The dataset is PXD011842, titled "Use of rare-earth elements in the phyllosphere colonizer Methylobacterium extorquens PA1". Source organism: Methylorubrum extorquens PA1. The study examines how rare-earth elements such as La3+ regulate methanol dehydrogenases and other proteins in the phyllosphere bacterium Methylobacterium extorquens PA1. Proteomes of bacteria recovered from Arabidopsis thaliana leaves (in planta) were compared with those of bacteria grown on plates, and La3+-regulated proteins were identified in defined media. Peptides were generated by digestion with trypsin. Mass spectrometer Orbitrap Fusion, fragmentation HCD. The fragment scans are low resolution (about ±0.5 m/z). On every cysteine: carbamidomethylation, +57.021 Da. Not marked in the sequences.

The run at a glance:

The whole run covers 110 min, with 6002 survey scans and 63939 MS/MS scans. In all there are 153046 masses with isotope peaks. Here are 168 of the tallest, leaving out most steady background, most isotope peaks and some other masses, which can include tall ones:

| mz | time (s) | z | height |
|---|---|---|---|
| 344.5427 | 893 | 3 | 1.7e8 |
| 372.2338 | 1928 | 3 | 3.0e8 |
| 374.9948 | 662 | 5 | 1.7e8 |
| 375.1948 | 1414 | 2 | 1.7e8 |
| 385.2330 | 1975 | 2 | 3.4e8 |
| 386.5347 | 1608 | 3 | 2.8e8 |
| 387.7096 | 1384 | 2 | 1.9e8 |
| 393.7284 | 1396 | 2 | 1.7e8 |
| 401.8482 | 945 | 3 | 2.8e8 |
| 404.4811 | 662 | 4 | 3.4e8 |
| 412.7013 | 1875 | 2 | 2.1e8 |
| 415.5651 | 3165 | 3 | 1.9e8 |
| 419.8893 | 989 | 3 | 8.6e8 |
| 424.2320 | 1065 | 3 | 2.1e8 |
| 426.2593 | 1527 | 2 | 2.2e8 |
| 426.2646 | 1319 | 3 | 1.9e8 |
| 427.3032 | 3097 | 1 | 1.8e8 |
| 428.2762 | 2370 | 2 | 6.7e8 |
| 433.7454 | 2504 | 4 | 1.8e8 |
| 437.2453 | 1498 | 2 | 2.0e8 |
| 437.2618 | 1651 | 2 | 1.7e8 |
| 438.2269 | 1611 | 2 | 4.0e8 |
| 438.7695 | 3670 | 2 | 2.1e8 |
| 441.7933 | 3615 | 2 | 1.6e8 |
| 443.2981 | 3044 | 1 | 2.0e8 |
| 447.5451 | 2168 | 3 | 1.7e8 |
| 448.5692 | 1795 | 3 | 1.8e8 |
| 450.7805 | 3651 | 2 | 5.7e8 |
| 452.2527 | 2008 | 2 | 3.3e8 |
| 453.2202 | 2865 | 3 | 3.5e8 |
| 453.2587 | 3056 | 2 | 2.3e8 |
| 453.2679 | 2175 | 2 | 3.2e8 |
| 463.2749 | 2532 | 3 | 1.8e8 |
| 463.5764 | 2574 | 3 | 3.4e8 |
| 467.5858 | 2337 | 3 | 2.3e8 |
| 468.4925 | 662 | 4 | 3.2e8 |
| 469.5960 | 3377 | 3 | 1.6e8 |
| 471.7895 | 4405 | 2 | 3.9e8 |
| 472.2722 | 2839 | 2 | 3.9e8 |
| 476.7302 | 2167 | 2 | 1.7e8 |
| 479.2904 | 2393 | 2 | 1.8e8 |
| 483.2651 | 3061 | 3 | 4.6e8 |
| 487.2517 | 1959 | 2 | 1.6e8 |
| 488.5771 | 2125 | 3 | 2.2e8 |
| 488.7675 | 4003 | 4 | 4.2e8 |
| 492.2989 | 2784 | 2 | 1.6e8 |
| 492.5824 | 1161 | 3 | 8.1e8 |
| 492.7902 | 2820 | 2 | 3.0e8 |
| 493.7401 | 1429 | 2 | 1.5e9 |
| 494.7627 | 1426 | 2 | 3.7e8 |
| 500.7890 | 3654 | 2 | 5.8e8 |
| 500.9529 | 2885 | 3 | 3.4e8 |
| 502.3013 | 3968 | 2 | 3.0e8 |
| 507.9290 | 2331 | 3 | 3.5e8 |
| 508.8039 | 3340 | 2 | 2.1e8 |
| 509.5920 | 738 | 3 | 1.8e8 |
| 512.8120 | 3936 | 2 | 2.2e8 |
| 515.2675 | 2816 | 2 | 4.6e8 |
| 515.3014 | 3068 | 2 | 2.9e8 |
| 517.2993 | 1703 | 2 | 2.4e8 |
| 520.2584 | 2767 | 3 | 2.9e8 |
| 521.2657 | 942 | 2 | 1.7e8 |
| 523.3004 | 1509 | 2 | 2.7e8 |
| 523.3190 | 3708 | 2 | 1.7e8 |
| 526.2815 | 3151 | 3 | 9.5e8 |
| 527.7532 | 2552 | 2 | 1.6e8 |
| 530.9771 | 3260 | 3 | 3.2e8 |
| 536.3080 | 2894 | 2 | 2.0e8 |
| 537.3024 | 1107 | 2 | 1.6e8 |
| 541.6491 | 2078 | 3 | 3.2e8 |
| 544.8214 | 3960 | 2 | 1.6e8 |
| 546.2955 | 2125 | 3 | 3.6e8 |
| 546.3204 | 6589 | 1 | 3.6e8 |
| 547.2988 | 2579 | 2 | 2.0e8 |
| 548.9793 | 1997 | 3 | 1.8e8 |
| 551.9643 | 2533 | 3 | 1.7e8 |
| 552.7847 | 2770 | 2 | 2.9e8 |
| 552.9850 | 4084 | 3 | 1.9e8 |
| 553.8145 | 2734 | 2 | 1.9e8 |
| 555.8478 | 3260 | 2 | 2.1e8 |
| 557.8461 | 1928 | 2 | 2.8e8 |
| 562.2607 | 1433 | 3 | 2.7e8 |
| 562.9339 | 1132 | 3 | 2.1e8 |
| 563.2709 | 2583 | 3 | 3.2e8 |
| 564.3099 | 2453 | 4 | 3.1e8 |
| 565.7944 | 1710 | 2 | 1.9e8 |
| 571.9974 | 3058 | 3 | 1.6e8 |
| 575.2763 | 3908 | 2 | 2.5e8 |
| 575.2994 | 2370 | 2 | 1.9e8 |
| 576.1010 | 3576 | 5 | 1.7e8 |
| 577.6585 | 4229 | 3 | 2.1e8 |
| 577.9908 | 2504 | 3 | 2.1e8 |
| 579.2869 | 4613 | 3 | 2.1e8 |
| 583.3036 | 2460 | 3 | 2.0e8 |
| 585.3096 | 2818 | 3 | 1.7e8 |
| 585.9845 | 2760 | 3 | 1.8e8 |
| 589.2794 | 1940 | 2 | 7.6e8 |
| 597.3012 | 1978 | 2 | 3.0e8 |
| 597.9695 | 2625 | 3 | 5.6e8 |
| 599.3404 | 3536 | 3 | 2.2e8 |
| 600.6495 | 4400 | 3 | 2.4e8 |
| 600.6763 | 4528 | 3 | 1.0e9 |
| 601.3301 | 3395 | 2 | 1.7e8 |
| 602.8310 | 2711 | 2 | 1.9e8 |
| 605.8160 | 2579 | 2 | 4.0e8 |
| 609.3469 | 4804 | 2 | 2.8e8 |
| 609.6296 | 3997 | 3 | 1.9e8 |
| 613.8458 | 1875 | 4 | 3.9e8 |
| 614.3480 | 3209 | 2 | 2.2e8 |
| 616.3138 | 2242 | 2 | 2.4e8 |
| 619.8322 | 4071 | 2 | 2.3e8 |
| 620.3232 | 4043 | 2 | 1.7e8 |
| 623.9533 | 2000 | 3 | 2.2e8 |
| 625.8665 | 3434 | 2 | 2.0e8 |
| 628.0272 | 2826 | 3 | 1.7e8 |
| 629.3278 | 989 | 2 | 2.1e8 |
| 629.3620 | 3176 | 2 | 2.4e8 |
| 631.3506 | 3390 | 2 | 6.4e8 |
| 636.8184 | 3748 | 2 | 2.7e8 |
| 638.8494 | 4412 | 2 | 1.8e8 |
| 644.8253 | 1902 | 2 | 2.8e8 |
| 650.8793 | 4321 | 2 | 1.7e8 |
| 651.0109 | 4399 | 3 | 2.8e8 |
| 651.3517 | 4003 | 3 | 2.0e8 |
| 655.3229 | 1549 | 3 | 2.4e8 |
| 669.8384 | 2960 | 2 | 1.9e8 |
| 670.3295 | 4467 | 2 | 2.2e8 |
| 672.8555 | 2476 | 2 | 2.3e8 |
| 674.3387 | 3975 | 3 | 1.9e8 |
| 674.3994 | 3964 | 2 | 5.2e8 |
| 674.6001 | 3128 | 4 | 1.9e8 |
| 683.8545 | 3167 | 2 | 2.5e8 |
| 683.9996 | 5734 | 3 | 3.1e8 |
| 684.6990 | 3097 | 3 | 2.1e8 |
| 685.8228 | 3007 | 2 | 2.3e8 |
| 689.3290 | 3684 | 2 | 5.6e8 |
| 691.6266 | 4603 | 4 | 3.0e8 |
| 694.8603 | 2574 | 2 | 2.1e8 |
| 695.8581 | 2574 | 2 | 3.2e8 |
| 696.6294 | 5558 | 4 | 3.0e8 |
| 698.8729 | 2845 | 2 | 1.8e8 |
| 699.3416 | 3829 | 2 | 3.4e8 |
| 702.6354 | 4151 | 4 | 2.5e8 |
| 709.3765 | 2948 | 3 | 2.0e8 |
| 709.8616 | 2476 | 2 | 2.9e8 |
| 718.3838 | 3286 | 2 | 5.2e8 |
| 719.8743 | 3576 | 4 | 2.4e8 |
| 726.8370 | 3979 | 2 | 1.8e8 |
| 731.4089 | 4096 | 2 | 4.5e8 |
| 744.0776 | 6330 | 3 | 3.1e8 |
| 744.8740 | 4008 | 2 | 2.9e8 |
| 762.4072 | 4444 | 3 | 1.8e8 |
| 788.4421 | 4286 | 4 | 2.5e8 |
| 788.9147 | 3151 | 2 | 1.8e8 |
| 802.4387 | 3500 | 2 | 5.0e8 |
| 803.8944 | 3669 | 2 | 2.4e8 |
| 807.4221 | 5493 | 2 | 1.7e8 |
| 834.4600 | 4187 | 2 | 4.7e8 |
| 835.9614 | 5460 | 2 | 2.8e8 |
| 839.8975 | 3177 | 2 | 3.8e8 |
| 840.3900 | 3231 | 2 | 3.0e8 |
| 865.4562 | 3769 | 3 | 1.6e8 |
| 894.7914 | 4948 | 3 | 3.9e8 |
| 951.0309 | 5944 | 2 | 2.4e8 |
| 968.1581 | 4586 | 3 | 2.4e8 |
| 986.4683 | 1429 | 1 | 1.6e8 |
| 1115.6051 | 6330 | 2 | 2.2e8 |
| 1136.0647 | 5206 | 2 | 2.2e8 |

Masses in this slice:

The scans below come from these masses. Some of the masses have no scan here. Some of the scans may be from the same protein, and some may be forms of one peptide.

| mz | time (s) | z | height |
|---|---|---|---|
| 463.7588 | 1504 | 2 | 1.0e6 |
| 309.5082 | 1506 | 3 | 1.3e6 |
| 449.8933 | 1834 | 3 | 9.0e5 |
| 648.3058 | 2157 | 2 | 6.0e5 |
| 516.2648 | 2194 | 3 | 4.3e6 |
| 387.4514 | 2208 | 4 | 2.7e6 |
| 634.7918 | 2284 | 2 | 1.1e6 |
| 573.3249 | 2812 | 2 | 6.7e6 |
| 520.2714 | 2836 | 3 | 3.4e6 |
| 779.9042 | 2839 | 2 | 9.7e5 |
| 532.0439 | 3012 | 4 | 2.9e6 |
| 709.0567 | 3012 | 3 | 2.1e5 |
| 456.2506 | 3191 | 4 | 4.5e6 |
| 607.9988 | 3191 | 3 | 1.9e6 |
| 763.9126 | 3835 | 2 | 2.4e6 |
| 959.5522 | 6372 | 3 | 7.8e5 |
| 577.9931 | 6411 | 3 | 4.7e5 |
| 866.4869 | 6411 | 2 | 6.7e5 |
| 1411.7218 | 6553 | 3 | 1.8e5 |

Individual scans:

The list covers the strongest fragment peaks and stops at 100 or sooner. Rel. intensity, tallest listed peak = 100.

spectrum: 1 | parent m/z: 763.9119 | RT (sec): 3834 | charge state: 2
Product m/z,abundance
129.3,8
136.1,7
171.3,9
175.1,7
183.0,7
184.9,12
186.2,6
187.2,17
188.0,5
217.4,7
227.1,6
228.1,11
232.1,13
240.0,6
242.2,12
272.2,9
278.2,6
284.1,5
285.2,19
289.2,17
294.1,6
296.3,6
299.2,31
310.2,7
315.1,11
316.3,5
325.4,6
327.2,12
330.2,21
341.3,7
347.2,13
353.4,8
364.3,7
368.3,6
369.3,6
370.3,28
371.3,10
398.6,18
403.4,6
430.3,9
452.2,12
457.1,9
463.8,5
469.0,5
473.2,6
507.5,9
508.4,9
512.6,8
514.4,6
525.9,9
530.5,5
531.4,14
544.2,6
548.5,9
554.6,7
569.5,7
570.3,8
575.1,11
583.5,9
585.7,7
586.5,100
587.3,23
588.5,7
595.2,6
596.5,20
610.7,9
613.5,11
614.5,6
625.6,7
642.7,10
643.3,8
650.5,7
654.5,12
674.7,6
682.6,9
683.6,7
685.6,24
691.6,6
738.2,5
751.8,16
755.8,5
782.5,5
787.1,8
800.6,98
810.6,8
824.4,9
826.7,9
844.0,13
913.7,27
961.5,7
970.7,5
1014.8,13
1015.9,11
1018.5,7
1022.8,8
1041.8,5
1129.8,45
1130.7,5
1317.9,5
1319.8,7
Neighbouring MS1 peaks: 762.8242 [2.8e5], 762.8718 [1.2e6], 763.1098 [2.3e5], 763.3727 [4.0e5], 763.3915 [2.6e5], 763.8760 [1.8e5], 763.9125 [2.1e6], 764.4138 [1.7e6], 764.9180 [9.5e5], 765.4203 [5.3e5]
Suggested sequence: AGIGVDTIDVPAATAR [very strong]
From: D-3-phosphoglycerate dehydrogenase (serA, A0AAX3WJM5, Methylorubrum extorquens)
Peak assignments:
m/z 175.1: y1
m/z 347.2: y3
m/z 586.5: y6
m/z 685.6: y7
m/z 800.6: y8
m/z 913.7: y9
m/z 1014.8: y10
m/z 1129.8: y11
m/z 129.3: b2
m/z 242.2: b3
m/z 299.2: b4
m/z 398.6: b5
m/z 569.5: y6-NH3
m/z 782.5: y8-H2O
m/z 596.5: b7-H2O
m/z 824.4: b9-H2O
m/z 370.3: a5
m/z 587.3: y6 isotope
m/z 1130.7: y11 isotope

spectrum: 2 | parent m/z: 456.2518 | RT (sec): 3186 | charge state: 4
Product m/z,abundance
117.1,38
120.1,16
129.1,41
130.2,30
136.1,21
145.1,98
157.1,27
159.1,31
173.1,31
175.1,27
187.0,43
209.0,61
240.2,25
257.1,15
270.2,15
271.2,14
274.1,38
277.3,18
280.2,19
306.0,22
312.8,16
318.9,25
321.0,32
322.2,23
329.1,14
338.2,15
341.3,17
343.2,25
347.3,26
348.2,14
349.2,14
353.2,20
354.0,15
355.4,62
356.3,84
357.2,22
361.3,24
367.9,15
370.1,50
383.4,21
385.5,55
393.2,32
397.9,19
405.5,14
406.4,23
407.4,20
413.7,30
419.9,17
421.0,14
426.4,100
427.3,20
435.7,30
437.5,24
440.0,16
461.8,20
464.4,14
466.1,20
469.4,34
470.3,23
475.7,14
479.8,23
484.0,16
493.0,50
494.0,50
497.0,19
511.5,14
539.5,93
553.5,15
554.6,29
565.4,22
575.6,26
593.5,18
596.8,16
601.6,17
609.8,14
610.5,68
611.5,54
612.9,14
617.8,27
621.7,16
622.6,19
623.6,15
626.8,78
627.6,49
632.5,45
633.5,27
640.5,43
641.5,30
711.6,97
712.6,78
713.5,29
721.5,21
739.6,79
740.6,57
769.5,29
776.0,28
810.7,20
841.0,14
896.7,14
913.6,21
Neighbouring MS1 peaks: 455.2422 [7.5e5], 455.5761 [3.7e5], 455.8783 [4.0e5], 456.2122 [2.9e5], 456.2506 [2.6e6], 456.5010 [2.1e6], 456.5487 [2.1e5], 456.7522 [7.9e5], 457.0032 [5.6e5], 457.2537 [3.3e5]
Suggested sequence: SGEPLRADSVVTAIAHAK [very strong]
From: Phosphoglucosamine mutase (glmM, A9W9G7, Methylorubrum extorquens)
Peak assignments:
m/z 355.4: y3
m/z 426.4: y4
m/z 539.5: y5
m/z 610.5: y6
m/z 711.6: y7
m/z 810.7: y8
m/z 145.1: b2
m/z 274.1: b3
m/z 640.5: b6
m/z 321.0: b6++
m/z 913.6: b9
m/z 117.1: a2
m/z 356.3: b7++ or y7++
m/z 427.3: y4 isotope

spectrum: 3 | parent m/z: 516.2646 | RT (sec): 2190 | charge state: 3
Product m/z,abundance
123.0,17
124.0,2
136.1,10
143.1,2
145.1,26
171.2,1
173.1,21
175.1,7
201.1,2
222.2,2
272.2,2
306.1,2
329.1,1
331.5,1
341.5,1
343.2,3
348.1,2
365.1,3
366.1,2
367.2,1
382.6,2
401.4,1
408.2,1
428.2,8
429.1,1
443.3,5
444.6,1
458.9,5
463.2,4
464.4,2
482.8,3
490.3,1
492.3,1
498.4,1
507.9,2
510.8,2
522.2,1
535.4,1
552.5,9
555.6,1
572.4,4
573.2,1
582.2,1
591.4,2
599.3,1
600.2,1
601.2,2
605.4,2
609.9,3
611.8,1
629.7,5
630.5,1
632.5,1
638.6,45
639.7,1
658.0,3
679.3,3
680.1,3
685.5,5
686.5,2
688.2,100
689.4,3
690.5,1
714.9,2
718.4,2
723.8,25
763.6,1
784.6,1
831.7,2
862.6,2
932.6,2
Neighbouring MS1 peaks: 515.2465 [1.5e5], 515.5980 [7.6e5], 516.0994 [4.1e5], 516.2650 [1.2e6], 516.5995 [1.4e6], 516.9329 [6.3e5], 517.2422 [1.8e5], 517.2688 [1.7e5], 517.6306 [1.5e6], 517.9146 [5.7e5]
Suggested sequence: TAVGDRYVLEHMR [very strong]
From: Phosphoglucosamine mutase (glmM, A9W9G7, Methylorubrum extorquens)
Peak assignments:
m/z 175.1: y1
m/z 443.3: y3
m/z 572.4: y4
m/z 685.5: y5
m/z 343.2: y5++
m/z 552.5: y8++
m/z 609.9: y9++
m/z 638.6: y10++
m/z 688.2: y11++
m/z 723.8: y12++
m/z 482.8: y12+++
m/z 173.1: b2
m/z 272.2: b3
m/z 145.1: a2
m/z 136.1: imm Y
m/z 686.5: y5 isotope

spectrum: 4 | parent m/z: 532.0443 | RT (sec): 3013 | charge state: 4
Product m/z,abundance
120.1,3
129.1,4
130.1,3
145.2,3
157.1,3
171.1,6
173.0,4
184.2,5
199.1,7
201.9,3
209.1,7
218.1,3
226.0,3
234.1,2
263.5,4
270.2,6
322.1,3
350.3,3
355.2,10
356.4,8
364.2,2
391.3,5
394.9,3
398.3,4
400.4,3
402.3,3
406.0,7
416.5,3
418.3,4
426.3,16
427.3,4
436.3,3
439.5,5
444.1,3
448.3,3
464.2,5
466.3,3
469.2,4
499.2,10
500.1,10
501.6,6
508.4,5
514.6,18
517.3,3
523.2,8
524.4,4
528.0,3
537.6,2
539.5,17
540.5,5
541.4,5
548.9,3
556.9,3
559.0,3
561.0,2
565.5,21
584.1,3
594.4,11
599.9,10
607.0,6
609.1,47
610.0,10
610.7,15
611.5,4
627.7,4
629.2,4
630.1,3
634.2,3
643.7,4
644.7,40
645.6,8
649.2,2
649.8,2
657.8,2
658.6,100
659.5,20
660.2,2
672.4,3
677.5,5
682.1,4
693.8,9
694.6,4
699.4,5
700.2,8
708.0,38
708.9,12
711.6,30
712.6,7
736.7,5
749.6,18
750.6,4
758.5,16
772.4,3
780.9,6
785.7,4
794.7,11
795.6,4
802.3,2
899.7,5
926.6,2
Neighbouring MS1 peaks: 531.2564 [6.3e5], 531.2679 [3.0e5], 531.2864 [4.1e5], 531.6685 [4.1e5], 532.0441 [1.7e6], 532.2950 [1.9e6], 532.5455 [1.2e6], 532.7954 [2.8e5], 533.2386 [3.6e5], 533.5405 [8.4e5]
Against scan 2, this peptide measures about 303.17 Da heavier. Shared peaks include that scan's y3, y4, y5, y6 and y7. Moved by the same mass: that scan's b2 to 448.3 (b4 here).
Suggested sequence: FRSGEPLRADSVVTAIAHAK [very strong]
From: Phosphoglucosamine mutase (glmM, A9W9G7, Methylorubrum extorquens)
Peak assignments:
m/z 355.2: y3
m/z 426.3: y4
m/z 539.5: y5
m/z 610.7: y6
m/z 711.6: y7
m/z 499.2: y10++
m/z 391.3: b3
m/z 448.3: b4
m/z 565.5: b10++
m/z 609.1: b11++
m/z 658.6: b12++
m/z 708.0: b13++
m/z 758.5: b14++
m/z 599.9: b11-H2O++
m/z 749.6: b14-H2O++
m/z 427.3: y4 isotope
m/z 540.5: y5 isotope
m/z 611.5: y6 isotope
m/z 712.6: y7 isotope

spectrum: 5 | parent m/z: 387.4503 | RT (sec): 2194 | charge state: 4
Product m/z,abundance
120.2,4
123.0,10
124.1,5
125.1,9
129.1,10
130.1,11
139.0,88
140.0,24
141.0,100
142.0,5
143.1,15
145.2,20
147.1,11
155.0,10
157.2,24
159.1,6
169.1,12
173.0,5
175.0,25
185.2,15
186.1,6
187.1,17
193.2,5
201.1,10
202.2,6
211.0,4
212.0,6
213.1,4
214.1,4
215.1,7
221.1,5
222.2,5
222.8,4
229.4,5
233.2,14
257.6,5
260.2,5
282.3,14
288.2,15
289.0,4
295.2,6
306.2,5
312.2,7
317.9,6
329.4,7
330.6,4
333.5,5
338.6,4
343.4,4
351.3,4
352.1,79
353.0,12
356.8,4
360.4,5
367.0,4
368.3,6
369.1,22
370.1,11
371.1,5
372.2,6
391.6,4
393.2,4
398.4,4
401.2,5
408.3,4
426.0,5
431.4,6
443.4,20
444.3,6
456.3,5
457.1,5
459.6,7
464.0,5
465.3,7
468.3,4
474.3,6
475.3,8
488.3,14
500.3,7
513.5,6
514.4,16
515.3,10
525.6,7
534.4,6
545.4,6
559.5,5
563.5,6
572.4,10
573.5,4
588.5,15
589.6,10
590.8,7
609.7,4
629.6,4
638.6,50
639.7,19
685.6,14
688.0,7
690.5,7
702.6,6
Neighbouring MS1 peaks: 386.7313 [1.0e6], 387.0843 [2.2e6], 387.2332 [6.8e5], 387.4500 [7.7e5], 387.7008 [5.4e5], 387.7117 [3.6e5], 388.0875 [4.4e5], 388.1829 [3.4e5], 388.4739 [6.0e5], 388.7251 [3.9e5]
Same neutral mass as scan 3, at another charge and at about the same time. Shared peaks include scan 3's y3, y4, y5 and y10++.
Suggested sequence: TAVGDRYVLEHMR [very strong]
From: Phosphoglucosamine mutase (glmM, A9W9G7, Methylorubrum extorquens)
Peak assignments:
m/z 306.2: y2
m/z 443.4: y3
m/z 572.4: y4
m/z 685.6: y5
m/z 638.6: y10++
m/z 329.4: b4
m/z 488.3: b9++
m/z 157.2: y1-H2O
m/z 145.2: a2
m/z 573.5: y4 isotope

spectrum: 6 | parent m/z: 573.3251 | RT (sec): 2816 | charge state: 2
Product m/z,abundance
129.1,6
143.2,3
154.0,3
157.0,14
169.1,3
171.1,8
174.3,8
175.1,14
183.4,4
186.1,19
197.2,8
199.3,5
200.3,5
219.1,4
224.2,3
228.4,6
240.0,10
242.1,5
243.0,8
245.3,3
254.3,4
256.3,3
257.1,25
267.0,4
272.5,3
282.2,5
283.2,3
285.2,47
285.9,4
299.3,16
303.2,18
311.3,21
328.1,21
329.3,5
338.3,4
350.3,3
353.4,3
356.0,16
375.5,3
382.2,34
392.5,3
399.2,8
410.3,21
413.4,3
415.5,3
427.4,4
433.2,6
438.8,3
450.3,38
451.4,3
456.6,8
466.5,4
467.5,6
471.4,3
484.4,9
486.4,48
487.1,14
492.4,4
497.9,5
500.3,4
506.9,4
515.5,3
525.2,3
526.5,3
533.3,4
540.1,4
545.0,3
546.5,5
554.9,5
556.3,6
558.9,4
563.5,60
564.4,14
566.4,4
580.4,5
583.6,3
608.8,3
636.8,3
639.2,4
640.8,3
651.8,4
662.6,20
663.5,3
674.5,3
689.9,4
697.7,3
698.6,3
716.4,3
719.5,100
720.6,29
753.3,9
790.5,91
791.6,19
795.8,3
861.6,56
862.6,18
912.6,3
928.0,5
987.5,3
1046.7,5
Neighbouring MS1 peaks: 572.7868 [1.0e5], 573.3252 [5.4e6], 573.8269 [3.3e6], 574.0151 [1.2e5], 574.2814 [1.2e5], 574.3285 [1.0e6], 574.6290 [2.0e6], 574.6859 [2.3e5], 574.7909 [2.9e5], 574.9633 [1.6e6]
Suggested sequence: VGQAAGVIFQR [very strong]
From: Phosphoglucosamine mutase (glmM, A9W9G7, Methylorubrum extorquens)
Peak assignments:
m/z 175.1: y1
m/z 303.2: y2
m/z 450.3: y3
m/z 563.5: y4
m/z 662.6: y5
m/z 719.5: y6
m/z 790.5: y7
m/z 861.6: y8
m/z 1046.7: y10
m/z 157.0: b2
m/z 285.2: b3
m/z 356.0: b4
m/z 427.4: b5
m/z 484.4: b6
m/z 338.3: b4-H2O
m/z 410.3: b5-NH3
m/z 566.4: b7-NH3
m/z 129.1: a2
m/z 257.1: a3
m/z 328.1: a4
m/z 399.2: a5
m/z 451.4: y3 isotope
m/z 663.5: y5 isotope
m/z 720.6: y6 isotope
m/z 791.6: y7 isotope
m/z 862.6: y8 isotope

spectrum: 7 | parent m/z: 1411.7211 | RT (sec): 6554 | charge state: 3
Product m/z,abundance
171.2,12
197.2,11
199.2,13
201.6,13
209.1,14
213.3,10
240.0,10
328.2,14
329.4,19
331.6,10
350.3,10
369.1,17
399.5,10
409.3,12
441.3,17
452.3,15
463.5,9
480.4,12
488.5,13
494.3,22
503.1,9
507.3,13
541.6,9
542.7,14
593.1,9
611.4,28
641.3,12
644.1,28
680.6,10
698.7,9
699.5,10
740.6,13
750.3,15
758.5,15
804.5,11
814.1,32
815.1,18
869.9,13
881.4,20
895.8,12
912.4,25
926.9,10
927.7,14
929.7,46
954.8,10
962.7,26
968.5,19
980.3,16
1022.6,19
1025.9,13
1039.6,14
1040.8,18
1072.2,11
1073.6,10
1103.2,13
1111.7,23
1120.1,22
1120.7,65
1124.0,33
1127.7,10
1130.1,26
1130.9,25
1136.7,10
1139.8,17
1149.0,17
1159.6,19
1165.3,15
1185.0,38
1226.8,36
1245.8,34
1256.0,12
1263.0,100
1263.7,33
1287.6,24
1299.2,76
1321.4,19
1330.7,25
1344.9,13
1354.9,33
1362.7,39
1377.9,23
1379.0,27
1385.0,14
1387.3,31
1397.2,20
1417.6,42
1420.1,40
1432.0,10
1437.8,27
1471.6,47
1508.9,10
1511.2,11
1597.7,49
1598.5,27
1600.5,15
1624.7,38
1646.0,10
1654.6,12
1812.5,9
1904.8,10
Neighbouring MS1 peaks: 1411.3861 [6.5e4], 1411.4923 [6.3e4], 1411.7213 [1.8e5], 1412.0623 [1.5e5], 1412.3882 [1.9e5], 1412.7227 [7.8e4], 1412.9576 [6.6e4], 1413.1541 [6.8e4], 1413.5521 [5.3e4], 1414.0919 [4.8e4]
Suggested sequence: VAPETLWELGAEVISIGVEPDGFN(deam)INHDVGSTAPETLVQK [weak]; or VAPETLWELGAEVISIGVEPDGFNIN(deam)HDVGSTAPETLVQK [very weak]; or VAPETLWELGAEVISIGVEPDGFNINHDVGSTAPETLVQK at M+1 [very weak]
From: Phosphoglucosamine mutase (glmM, A9W9G7, Methylorubrum extorquens)
Peak assignments (top candidate):
m/z 814.1: y7
m/z 1073.6: y10
m/z 1344.9: y13
m/z 1072.2: y20++
m/z 1120.7: y21++
m/z 1185.0: y22++
m/z 1420.1: y27++
m/z 1597.7: y31++
m/z 1654.6: y32++
m/z 1379.0: y39+++
m/z 171.2: b2
m/z 611.4: b6
m/z 1039.6: b9
m/z 1508.9: b14
m/z 1624.7: b31++
m/z 699.5: y6-H2O
m/z 968.5: y9-H2O
m/z 1263.0: y24++ or b24++
m/z 815.1: y7 isotope

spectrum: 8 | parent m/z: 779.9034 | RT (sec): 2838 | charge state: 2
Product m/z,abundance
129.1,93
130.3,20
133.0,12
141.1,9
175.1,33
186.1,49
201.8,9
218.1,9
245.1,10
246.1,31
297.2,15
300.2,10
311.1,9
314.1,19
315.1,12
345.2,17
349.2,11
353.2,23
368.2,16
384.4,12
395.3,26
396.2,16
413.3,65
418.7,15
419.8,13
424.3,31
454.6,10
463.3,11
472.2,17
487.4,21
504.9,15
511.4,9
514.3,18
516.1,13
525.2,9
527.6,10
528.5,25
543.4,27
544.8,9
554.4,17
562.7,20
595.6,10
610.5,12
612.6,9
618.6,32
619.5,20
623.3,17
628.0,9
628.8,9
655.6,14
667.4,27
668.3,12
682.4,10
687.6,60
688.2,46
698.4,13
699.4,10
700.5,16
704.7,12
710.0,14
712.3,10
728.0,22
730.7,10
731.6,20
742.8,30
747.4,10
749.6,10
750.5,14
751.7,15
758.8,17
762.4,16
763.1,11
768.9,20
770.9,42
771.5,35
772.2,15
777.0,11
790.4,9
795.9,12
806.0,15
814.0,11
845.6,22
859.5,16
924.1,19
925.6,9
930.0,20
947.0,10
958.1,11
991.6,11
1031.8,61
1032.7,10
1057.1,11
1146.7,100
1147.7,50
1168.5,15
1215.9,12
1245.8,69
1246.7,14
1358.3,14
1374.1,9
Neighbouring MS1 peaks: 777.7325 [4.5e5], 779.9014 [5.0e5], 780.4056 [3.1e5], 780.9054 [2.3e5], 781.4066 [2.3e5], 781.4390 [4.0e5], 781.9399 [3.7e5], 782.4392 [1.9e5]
Suggested sequence: GQKVDGDQLMAAVAR [very strong]
From: Phosphoglucosamine mutase (glmM, A9W9G7, Methylorubrum extorquens)
Peak assignments:
m/z 175.1: y1
m/z 246.1: y2
m/z 345.2: y3
m/z 487.4: y5
m/z 618.6: y6
m/z 731.6: y7
m/z 859.5: y8
m/z 1031.8: y10
m/z 1146.7: y11
m/z 1245.8: y12
m/z 687.6: y13++
m/z 751.7: y14++
m/z 186.1: b2
m/z 314.1: b3
m/z 413.3: b4
m/z 528.5: b5
m/z 700.5: b7
m/z 297.2: b3-NH3
m/z 395.3: b4-H2O
m/z 511.4: b5-NH3
m/z 682.4: b7-H2O
m/z 770.9: prec-H2O++
m/z 1032.7: y10 isotope
m/z 1147.7: y11 isotope
m/z 1246.7: y12 isotope

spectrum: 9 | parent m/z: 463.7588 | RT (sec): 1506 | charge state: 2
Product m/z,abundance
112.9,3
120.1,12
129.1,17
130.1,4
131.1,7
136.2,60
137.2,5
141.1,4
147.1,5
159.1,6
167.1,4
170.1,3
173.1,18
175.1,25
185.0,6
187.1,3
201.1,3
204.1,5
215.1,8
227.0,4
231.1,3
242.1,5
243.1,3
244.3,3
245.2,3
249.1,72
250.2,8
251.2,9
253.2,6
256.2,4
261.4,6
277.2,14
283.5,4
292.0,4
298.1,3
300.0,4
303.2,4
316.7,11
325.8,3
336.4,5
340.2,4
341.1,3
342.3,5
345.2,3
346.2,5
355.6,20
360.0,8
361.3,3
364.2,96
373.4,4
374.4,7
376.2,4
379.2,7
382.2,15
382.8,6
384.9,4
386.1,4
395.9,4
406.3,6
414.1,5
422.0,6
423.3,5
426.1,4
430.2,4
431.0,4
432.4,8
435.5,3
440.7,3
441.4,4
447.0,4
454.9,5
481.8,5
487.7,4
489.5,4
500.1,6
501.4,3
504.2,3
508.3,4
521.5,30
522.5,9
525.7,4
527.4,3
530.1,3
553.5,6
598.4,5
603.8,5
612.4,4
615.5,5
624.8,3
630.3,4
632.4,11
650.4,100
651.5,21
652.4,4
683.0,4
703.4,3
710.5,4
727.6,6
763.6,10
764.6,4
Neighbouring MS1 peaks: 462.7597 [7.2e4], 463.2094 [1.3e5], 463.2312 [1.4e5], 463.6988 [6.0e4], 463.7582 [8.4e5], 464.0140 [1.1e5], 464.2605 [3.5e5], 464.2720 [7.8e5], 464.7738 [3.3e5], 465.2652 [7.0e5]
Suggested sequence: YIEFAKR [very strong]
From: Phosphoglucosamine mutase (glmM, A9W9G7, Methylorubrum extorquens)
Peak assignments:
m/z 175.1: y1
m/z 374.4: y3
m/z 521.5: y4
m/z 650.4: y5
m/z 763.6: y6
m/z 277.2: b2
m/z 406.3: b3
m/z 553.5: b4
m/z 632.4: y5-H2O
m/z 249.1: a2
m/z 120.1: imm F
m/z 522.5: y4 isotope
m/z 651.5: y5 isotope
m/z 764.6: y6 isotope

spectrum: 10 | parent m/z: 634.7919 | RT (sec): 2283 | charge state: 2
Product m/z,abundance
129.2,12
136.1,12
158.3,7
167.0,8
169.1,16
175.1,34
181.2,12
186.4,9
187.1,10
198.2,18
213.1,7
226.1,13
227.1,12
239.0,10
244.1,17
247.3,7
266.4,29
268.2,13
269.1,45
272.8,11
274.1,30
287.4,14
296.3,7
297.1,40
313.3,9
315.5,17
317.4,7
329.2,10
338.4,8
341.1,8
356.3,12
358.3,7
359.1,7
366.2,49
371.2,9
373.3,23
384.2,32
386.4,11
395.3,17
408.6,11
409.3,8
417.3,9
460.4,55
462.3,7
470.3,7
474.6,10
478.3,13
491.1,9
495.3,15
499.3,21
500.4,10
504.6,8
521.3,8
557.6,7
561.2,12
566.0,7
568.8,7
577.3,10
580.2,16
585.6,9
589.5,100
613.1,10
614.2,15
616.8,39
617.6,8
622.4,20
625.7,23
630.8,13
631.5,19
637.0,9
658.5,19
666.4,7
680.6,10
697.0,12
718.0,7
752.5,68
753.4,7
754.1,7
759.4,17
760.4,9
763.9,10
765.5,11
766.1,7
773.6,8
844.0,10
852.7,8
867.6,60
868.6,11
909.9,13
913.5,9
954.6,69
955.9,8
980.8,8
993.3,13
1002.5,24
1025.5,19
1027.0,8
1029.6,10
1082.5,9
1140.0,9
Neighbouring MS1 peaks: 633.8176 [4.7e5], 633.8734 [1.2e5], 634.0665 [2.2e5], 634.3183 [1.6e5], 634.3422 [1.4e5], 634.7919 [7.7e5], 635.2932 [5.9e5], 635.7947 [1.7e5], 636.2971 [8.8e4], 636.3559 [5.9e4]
Suggested sequence: EGGASDYESVVR [very strong]
From: D-3-phosphoglycerate dehydrogenase (serA, A0AAX3WJM5, Methylorubrum extorquens)
Peak assignments:
m/z 175.1: y1
m/z 274.1: y2
m/z 373.3: y3
m/z 460.4: y4
m/z 589.5: y5
m/z 752.5: y6
m/z 867.6: y7
m/z 954.6: y8
m/z 1025.5: y9
m/z 1082.5: y10
m/z 187.1: b2
m/z 244.1: b3
m/z 158.3: y1-NH3
m/z 356.3: y3-NH3
m/z 169.1: b2-H2O
m/z 226.1: b3-H2O
m/z 297.1: b4-H2O
m/z 384.2: b5-H2O
m/z 499.3: b6-H2O
m/z 625.7: prec-H2O++
m/z 136.1: imm Y
m/z 753.4: y6 isotope
m/z 868.6: y7 isotope

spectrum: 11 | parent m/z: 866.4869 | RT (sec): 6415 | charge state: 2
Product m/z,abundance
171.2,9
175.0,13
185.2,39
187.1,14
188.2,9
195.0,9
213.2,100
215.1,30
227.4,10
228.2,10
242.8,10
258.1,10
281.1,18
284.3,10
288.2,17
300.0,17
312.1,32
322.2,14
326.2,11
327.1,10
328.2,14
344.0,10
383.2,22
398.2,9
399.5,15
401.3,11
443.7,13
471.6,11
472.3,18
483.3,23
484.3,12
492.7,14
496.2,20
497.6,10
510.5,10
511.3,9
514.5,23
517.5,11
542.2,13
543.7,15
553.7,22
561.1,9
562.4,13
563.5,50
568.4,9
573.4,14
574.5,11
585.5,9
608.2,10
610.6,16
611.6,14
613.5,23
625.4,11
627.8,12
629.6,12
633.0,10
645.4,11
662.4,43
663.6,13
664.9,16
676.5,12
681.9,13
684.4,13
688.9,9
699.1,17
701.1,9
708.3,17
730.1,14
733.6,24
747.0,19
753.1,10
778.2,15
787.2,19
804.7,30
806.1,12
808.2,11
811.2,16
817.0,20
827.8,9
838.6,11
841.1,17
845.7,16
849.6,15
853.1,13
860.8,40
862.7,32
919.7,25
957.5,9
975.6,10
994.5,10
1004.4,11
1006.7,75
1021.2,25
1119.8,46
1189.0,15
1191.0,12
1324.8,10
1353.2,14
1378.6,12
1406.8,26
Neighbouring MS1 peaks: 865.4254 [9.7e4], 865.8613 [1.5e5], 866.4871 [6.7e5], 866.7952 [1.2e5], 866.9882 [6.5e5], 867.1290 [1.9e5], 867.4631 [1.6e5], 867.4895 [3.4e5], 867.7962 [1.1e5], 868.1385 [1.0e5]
Suggested sequence: VLITDALSDAAVQIFR [very strong]
From: D-3-phosphoglycerate dehydrogenase (serA, A0AAX3WJM5, Methylorubrum extorquens)
Peak assignments:
m/z 322.2: y2
m/z 563.5: y4
m/z 662.4: y5
m/z 733.6: y6
m/z 804.7: y7
m/z 919.7: y8
m/z 1006.7: y9
m/z 1119.8: y10
m/z 1406.8: y13
m/z 213.2: b2
m/z 613.5: b6
m/z 185.2: a2
m/z 399.5: a4
m/z 514.5: a5
m/z 663.6: y5 isotope

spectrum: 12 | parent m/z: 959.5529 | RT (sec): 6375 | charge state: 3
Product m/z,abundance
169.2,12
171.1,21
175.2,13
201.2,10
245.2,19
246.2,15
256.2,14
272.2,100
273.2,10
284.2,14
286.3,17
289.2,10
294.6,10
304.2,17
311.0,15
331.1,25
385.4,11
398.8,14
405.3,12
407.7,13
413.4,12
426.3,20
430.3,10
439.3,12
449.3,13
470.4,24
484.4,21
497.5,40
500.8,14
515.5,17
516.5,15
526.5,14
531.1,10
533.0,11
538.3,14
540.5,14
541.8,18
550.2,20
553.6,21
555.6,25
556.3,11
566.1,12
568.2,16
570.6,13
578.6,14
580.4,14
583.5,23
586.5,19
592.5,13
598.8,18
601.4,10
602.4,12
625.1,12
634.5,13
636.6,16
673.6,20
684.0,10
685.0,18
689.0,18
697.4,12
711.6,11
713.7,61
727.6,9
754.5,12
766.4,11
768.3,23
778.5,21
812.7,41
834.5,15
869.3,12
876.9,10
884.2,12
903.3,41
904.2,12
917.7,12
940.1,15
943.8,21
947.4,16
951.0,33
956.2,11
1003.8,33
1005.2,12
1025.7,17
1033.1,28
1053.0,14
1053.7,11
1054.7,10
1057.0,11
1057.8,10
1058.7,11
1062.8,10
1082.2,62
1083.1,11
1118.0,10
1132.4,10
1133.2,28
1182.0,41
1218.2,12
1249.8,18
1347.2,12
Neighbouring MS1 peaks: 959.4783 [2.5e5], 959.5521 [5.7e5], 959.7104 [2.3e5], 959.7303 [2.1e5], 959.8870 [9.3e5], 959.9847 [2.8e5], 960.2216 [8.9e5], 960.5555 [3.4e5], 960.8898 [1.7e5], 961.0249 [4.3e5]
Suggested sequence: ALTSAAVTGVLRPILQEVNMVSAPVIAR [very strong]
From: D-3-phosphoglycerate dehydrogenase (serA, A0AAX3WJM5, Methylorubrum extorquens)
Peak assignments:
m/z 175.2: y1
m/z 555.6: y5
m/z 713.7: y7
m/z 812.7: y8
m/z 943.8: y9
m/z 869.3: y16++
m/z 947.4: y17++
m/z 1003.8: y18++
m/z 1132.4: y21++
m/z 1182.0: y22++
m/z 1347.2: y26++
m/z 286.3: b3
m/z 515.5: b6
m/z 497.5: b6-H2O

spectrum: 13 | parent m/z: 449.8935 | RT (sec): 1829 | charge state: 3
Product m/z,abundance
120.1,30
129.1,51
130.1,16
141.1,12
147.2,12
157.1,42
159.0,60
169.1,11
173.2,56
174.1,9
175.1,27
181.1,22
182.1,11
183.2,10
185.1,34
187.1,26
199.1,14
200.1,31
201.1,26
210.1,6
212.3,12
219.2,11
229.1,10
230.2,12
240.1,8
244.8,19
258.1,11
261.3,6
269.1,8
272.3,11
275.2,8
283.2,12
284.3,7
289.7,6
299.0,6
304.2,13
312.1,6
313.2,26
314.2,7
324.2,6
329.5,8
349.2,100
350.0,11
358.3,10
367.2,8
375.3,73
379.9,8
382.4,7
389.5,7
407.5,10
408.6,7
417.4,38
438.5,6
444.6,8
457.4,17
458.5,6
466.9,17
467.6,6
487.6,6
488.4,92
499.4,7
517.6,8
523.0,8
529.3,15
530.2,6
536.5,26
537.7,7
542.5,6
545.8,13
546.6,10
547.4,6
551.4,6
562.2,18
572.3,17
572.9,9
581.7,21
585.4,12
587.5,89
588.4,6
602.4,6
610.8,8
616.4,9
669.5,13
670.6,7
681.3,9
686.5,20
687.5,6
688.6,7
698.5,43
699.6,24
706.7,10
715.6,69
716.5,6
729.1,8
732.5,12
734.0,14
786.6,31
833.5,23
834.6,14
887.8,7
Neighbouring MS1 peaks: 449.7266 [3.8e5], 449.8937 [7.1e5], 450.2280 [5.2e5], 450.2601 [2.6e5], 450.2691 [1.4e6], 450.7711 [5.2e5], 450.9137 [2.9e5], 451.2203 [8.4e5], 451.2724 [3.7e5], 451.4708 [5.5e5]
Suggested sequence: DAAGTVFNDGKPR [very strong]
From: D-3-phosphoglycerate dehydrogenase (serA, A0AAX3WJM5, Methylorubrum extorquens)
Peak assignments:
m/z 175.1: y1
m/z 272.3: y2
m/z 457.4: y4
m/z 572.3: y5
m/z 686.5: y6
m/z 833.5: y7
m/z 417.4: y7++
m/z 466.9: y8++
m/z 517.6: y9++
m/z 545.8: y10++
m/z 581.7: y11++
m/z 187.1: b2
m/z 258.1: b3
m/z 587.5: b12++
m/z 157.1: y1-H2O
m/z 169.1: b2-H2O
m/z 240.1: b3-H2O
m/z 159.0: a2
m/z 230.2: a3
m/z 120.1: imm F
m/z 458.5: y4 isotope
m/z 687.5: y6 isotope
m/z 834.6: y7 isotope

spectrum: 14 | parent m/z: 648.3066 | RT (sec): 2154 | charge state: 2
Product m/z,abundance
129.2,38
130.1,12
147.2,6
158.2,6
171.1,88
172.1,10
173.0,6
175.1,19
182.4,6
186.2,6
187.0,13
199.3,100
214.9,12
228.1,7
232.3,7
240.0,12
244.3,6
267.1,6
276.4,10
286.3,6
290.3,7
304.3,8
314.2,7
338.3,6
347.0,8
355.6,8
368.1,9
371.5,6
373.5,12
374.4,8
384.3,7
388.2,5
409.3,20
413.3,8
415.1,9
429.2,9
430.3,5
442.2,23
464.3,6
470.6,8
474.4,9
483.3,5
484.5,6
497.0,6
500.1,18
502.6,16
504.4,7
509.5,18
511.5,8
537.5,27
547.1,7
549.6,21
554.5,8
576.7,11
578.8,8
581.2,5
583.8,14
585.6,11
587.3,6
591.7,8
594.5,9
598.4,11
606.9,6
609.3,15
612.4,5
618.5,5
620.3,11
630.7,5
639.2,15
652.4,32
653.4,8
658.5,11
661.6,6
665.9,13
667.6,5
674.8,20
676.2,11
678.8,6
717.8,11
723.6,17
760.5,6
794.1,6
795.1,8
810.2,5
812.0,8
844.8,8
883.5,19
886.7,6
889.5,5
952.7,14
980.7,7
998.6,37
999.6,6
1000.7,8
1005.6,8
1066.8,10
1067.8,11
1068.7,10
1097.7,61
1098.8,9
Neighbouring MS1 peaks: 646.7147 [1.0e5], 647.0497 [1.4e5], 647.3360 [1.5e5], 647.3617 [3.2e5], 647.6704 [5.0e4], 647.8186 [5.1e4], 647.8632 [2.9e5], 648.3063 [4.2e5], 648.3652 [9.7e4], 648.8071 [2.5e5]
Suggested sequence: VVVDCAN(deam)GAAYR [very strong]
From: Phosphoglucosamine mutase (glmM, A9W9G7, Methylorubrum extorquens)
Peak assignments:
m/z 338.3: y2
m/z 409.3: y3
m/z 537.5: y5
m/z 652.4: y6
m/z 723.6: y7
m/z 883.5: y8
m/z 998.6: y9
m/z 500.1: y9++
m/z 1097.7: y10
m/z 549.6: y10++
m/z 199.3: b2
m/z 413.3: b4
m/z 158.2: y1-NH3
m/z 653.4: y6 isotope
m/z 999.6: y9 isotope
m/z 1098.8: y10 isotope

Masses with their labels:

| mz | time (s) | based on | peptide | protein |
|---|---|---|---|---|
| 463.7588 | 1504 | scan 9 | YIEFAKR | glmM |
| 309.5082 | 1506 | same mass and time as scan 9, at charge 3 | YIEFAKR | glmM |
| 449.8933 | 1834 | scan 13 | DAAGTVFNDGKPR | serA |
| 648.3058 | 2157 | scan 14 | VVVDCAN(deam)GAAYR | glmM |
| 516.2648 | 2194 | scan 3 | TAVGDRYVLEHMR | glmM |
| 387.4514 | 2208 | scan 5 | TAVGDRYVLEHMR | glmM |
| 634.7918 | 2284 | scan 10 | EGGASDYESVVR | serA |
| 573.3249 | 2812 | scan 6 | VGQAAGVIFQR | glmM |
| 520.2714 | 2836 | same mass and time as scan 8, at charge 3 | GQKVDGDQLMAAVAR | glmM |
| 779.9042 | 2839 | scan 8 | GQKVDGDQLMAAVAR | glmM |
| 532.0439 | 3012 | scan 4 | FRSGEPLRADSVVTAIAHAK | glmM |
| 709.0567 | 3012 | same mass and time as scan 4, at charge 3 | FRSGEPLRADSVVTAIAHAK | glmM |
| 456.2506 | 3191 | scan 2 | SGEPLRADSVVTAIAHAK | glmM |
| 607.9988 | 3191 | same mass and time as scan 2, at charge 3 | SGEPLRADSVVTAIAHAK | glmM |
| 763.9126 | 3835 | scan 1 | AGIGVDTIDVPAATAR | serA |
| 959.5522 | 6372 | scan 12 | ALTSAAVTGVLRPILQEVNMVSAPVIAR | serA |
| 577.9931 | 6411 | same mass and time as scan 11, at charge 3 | VLITDALSDAAVQIFR | serA |
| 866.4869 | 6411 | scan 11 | VLITDALSDAAVQIFR | serA |
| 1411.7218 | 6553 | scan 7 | VAPETLWELGAEVISIGVEPDGFN(deam)INHDVGSTAPETLVQK (modification uncertain) | glmM |

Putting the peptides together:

- Scans 1, 10, 11, 12 and 13: 5 peptides of D-3-phosphoglycerate dehydrogenase (serA, A0AAX3WJM5, Methylorubrum extorquens). These scans cover residues 11-26, 80-95, 373-400, 412-423 and 434-446 of its 535 residues.
- Scans 2, 3, 4, 5, 6, 7, 8, 9 and 14: 8 peptides of Phosphoglucosamine mutase (glmM, A9W9G7, Methylorubrum extorquens). These scans cover residues 26-36, 158-164, 177-228, 254-268, 305-317 and 379-398 of its 446 residues.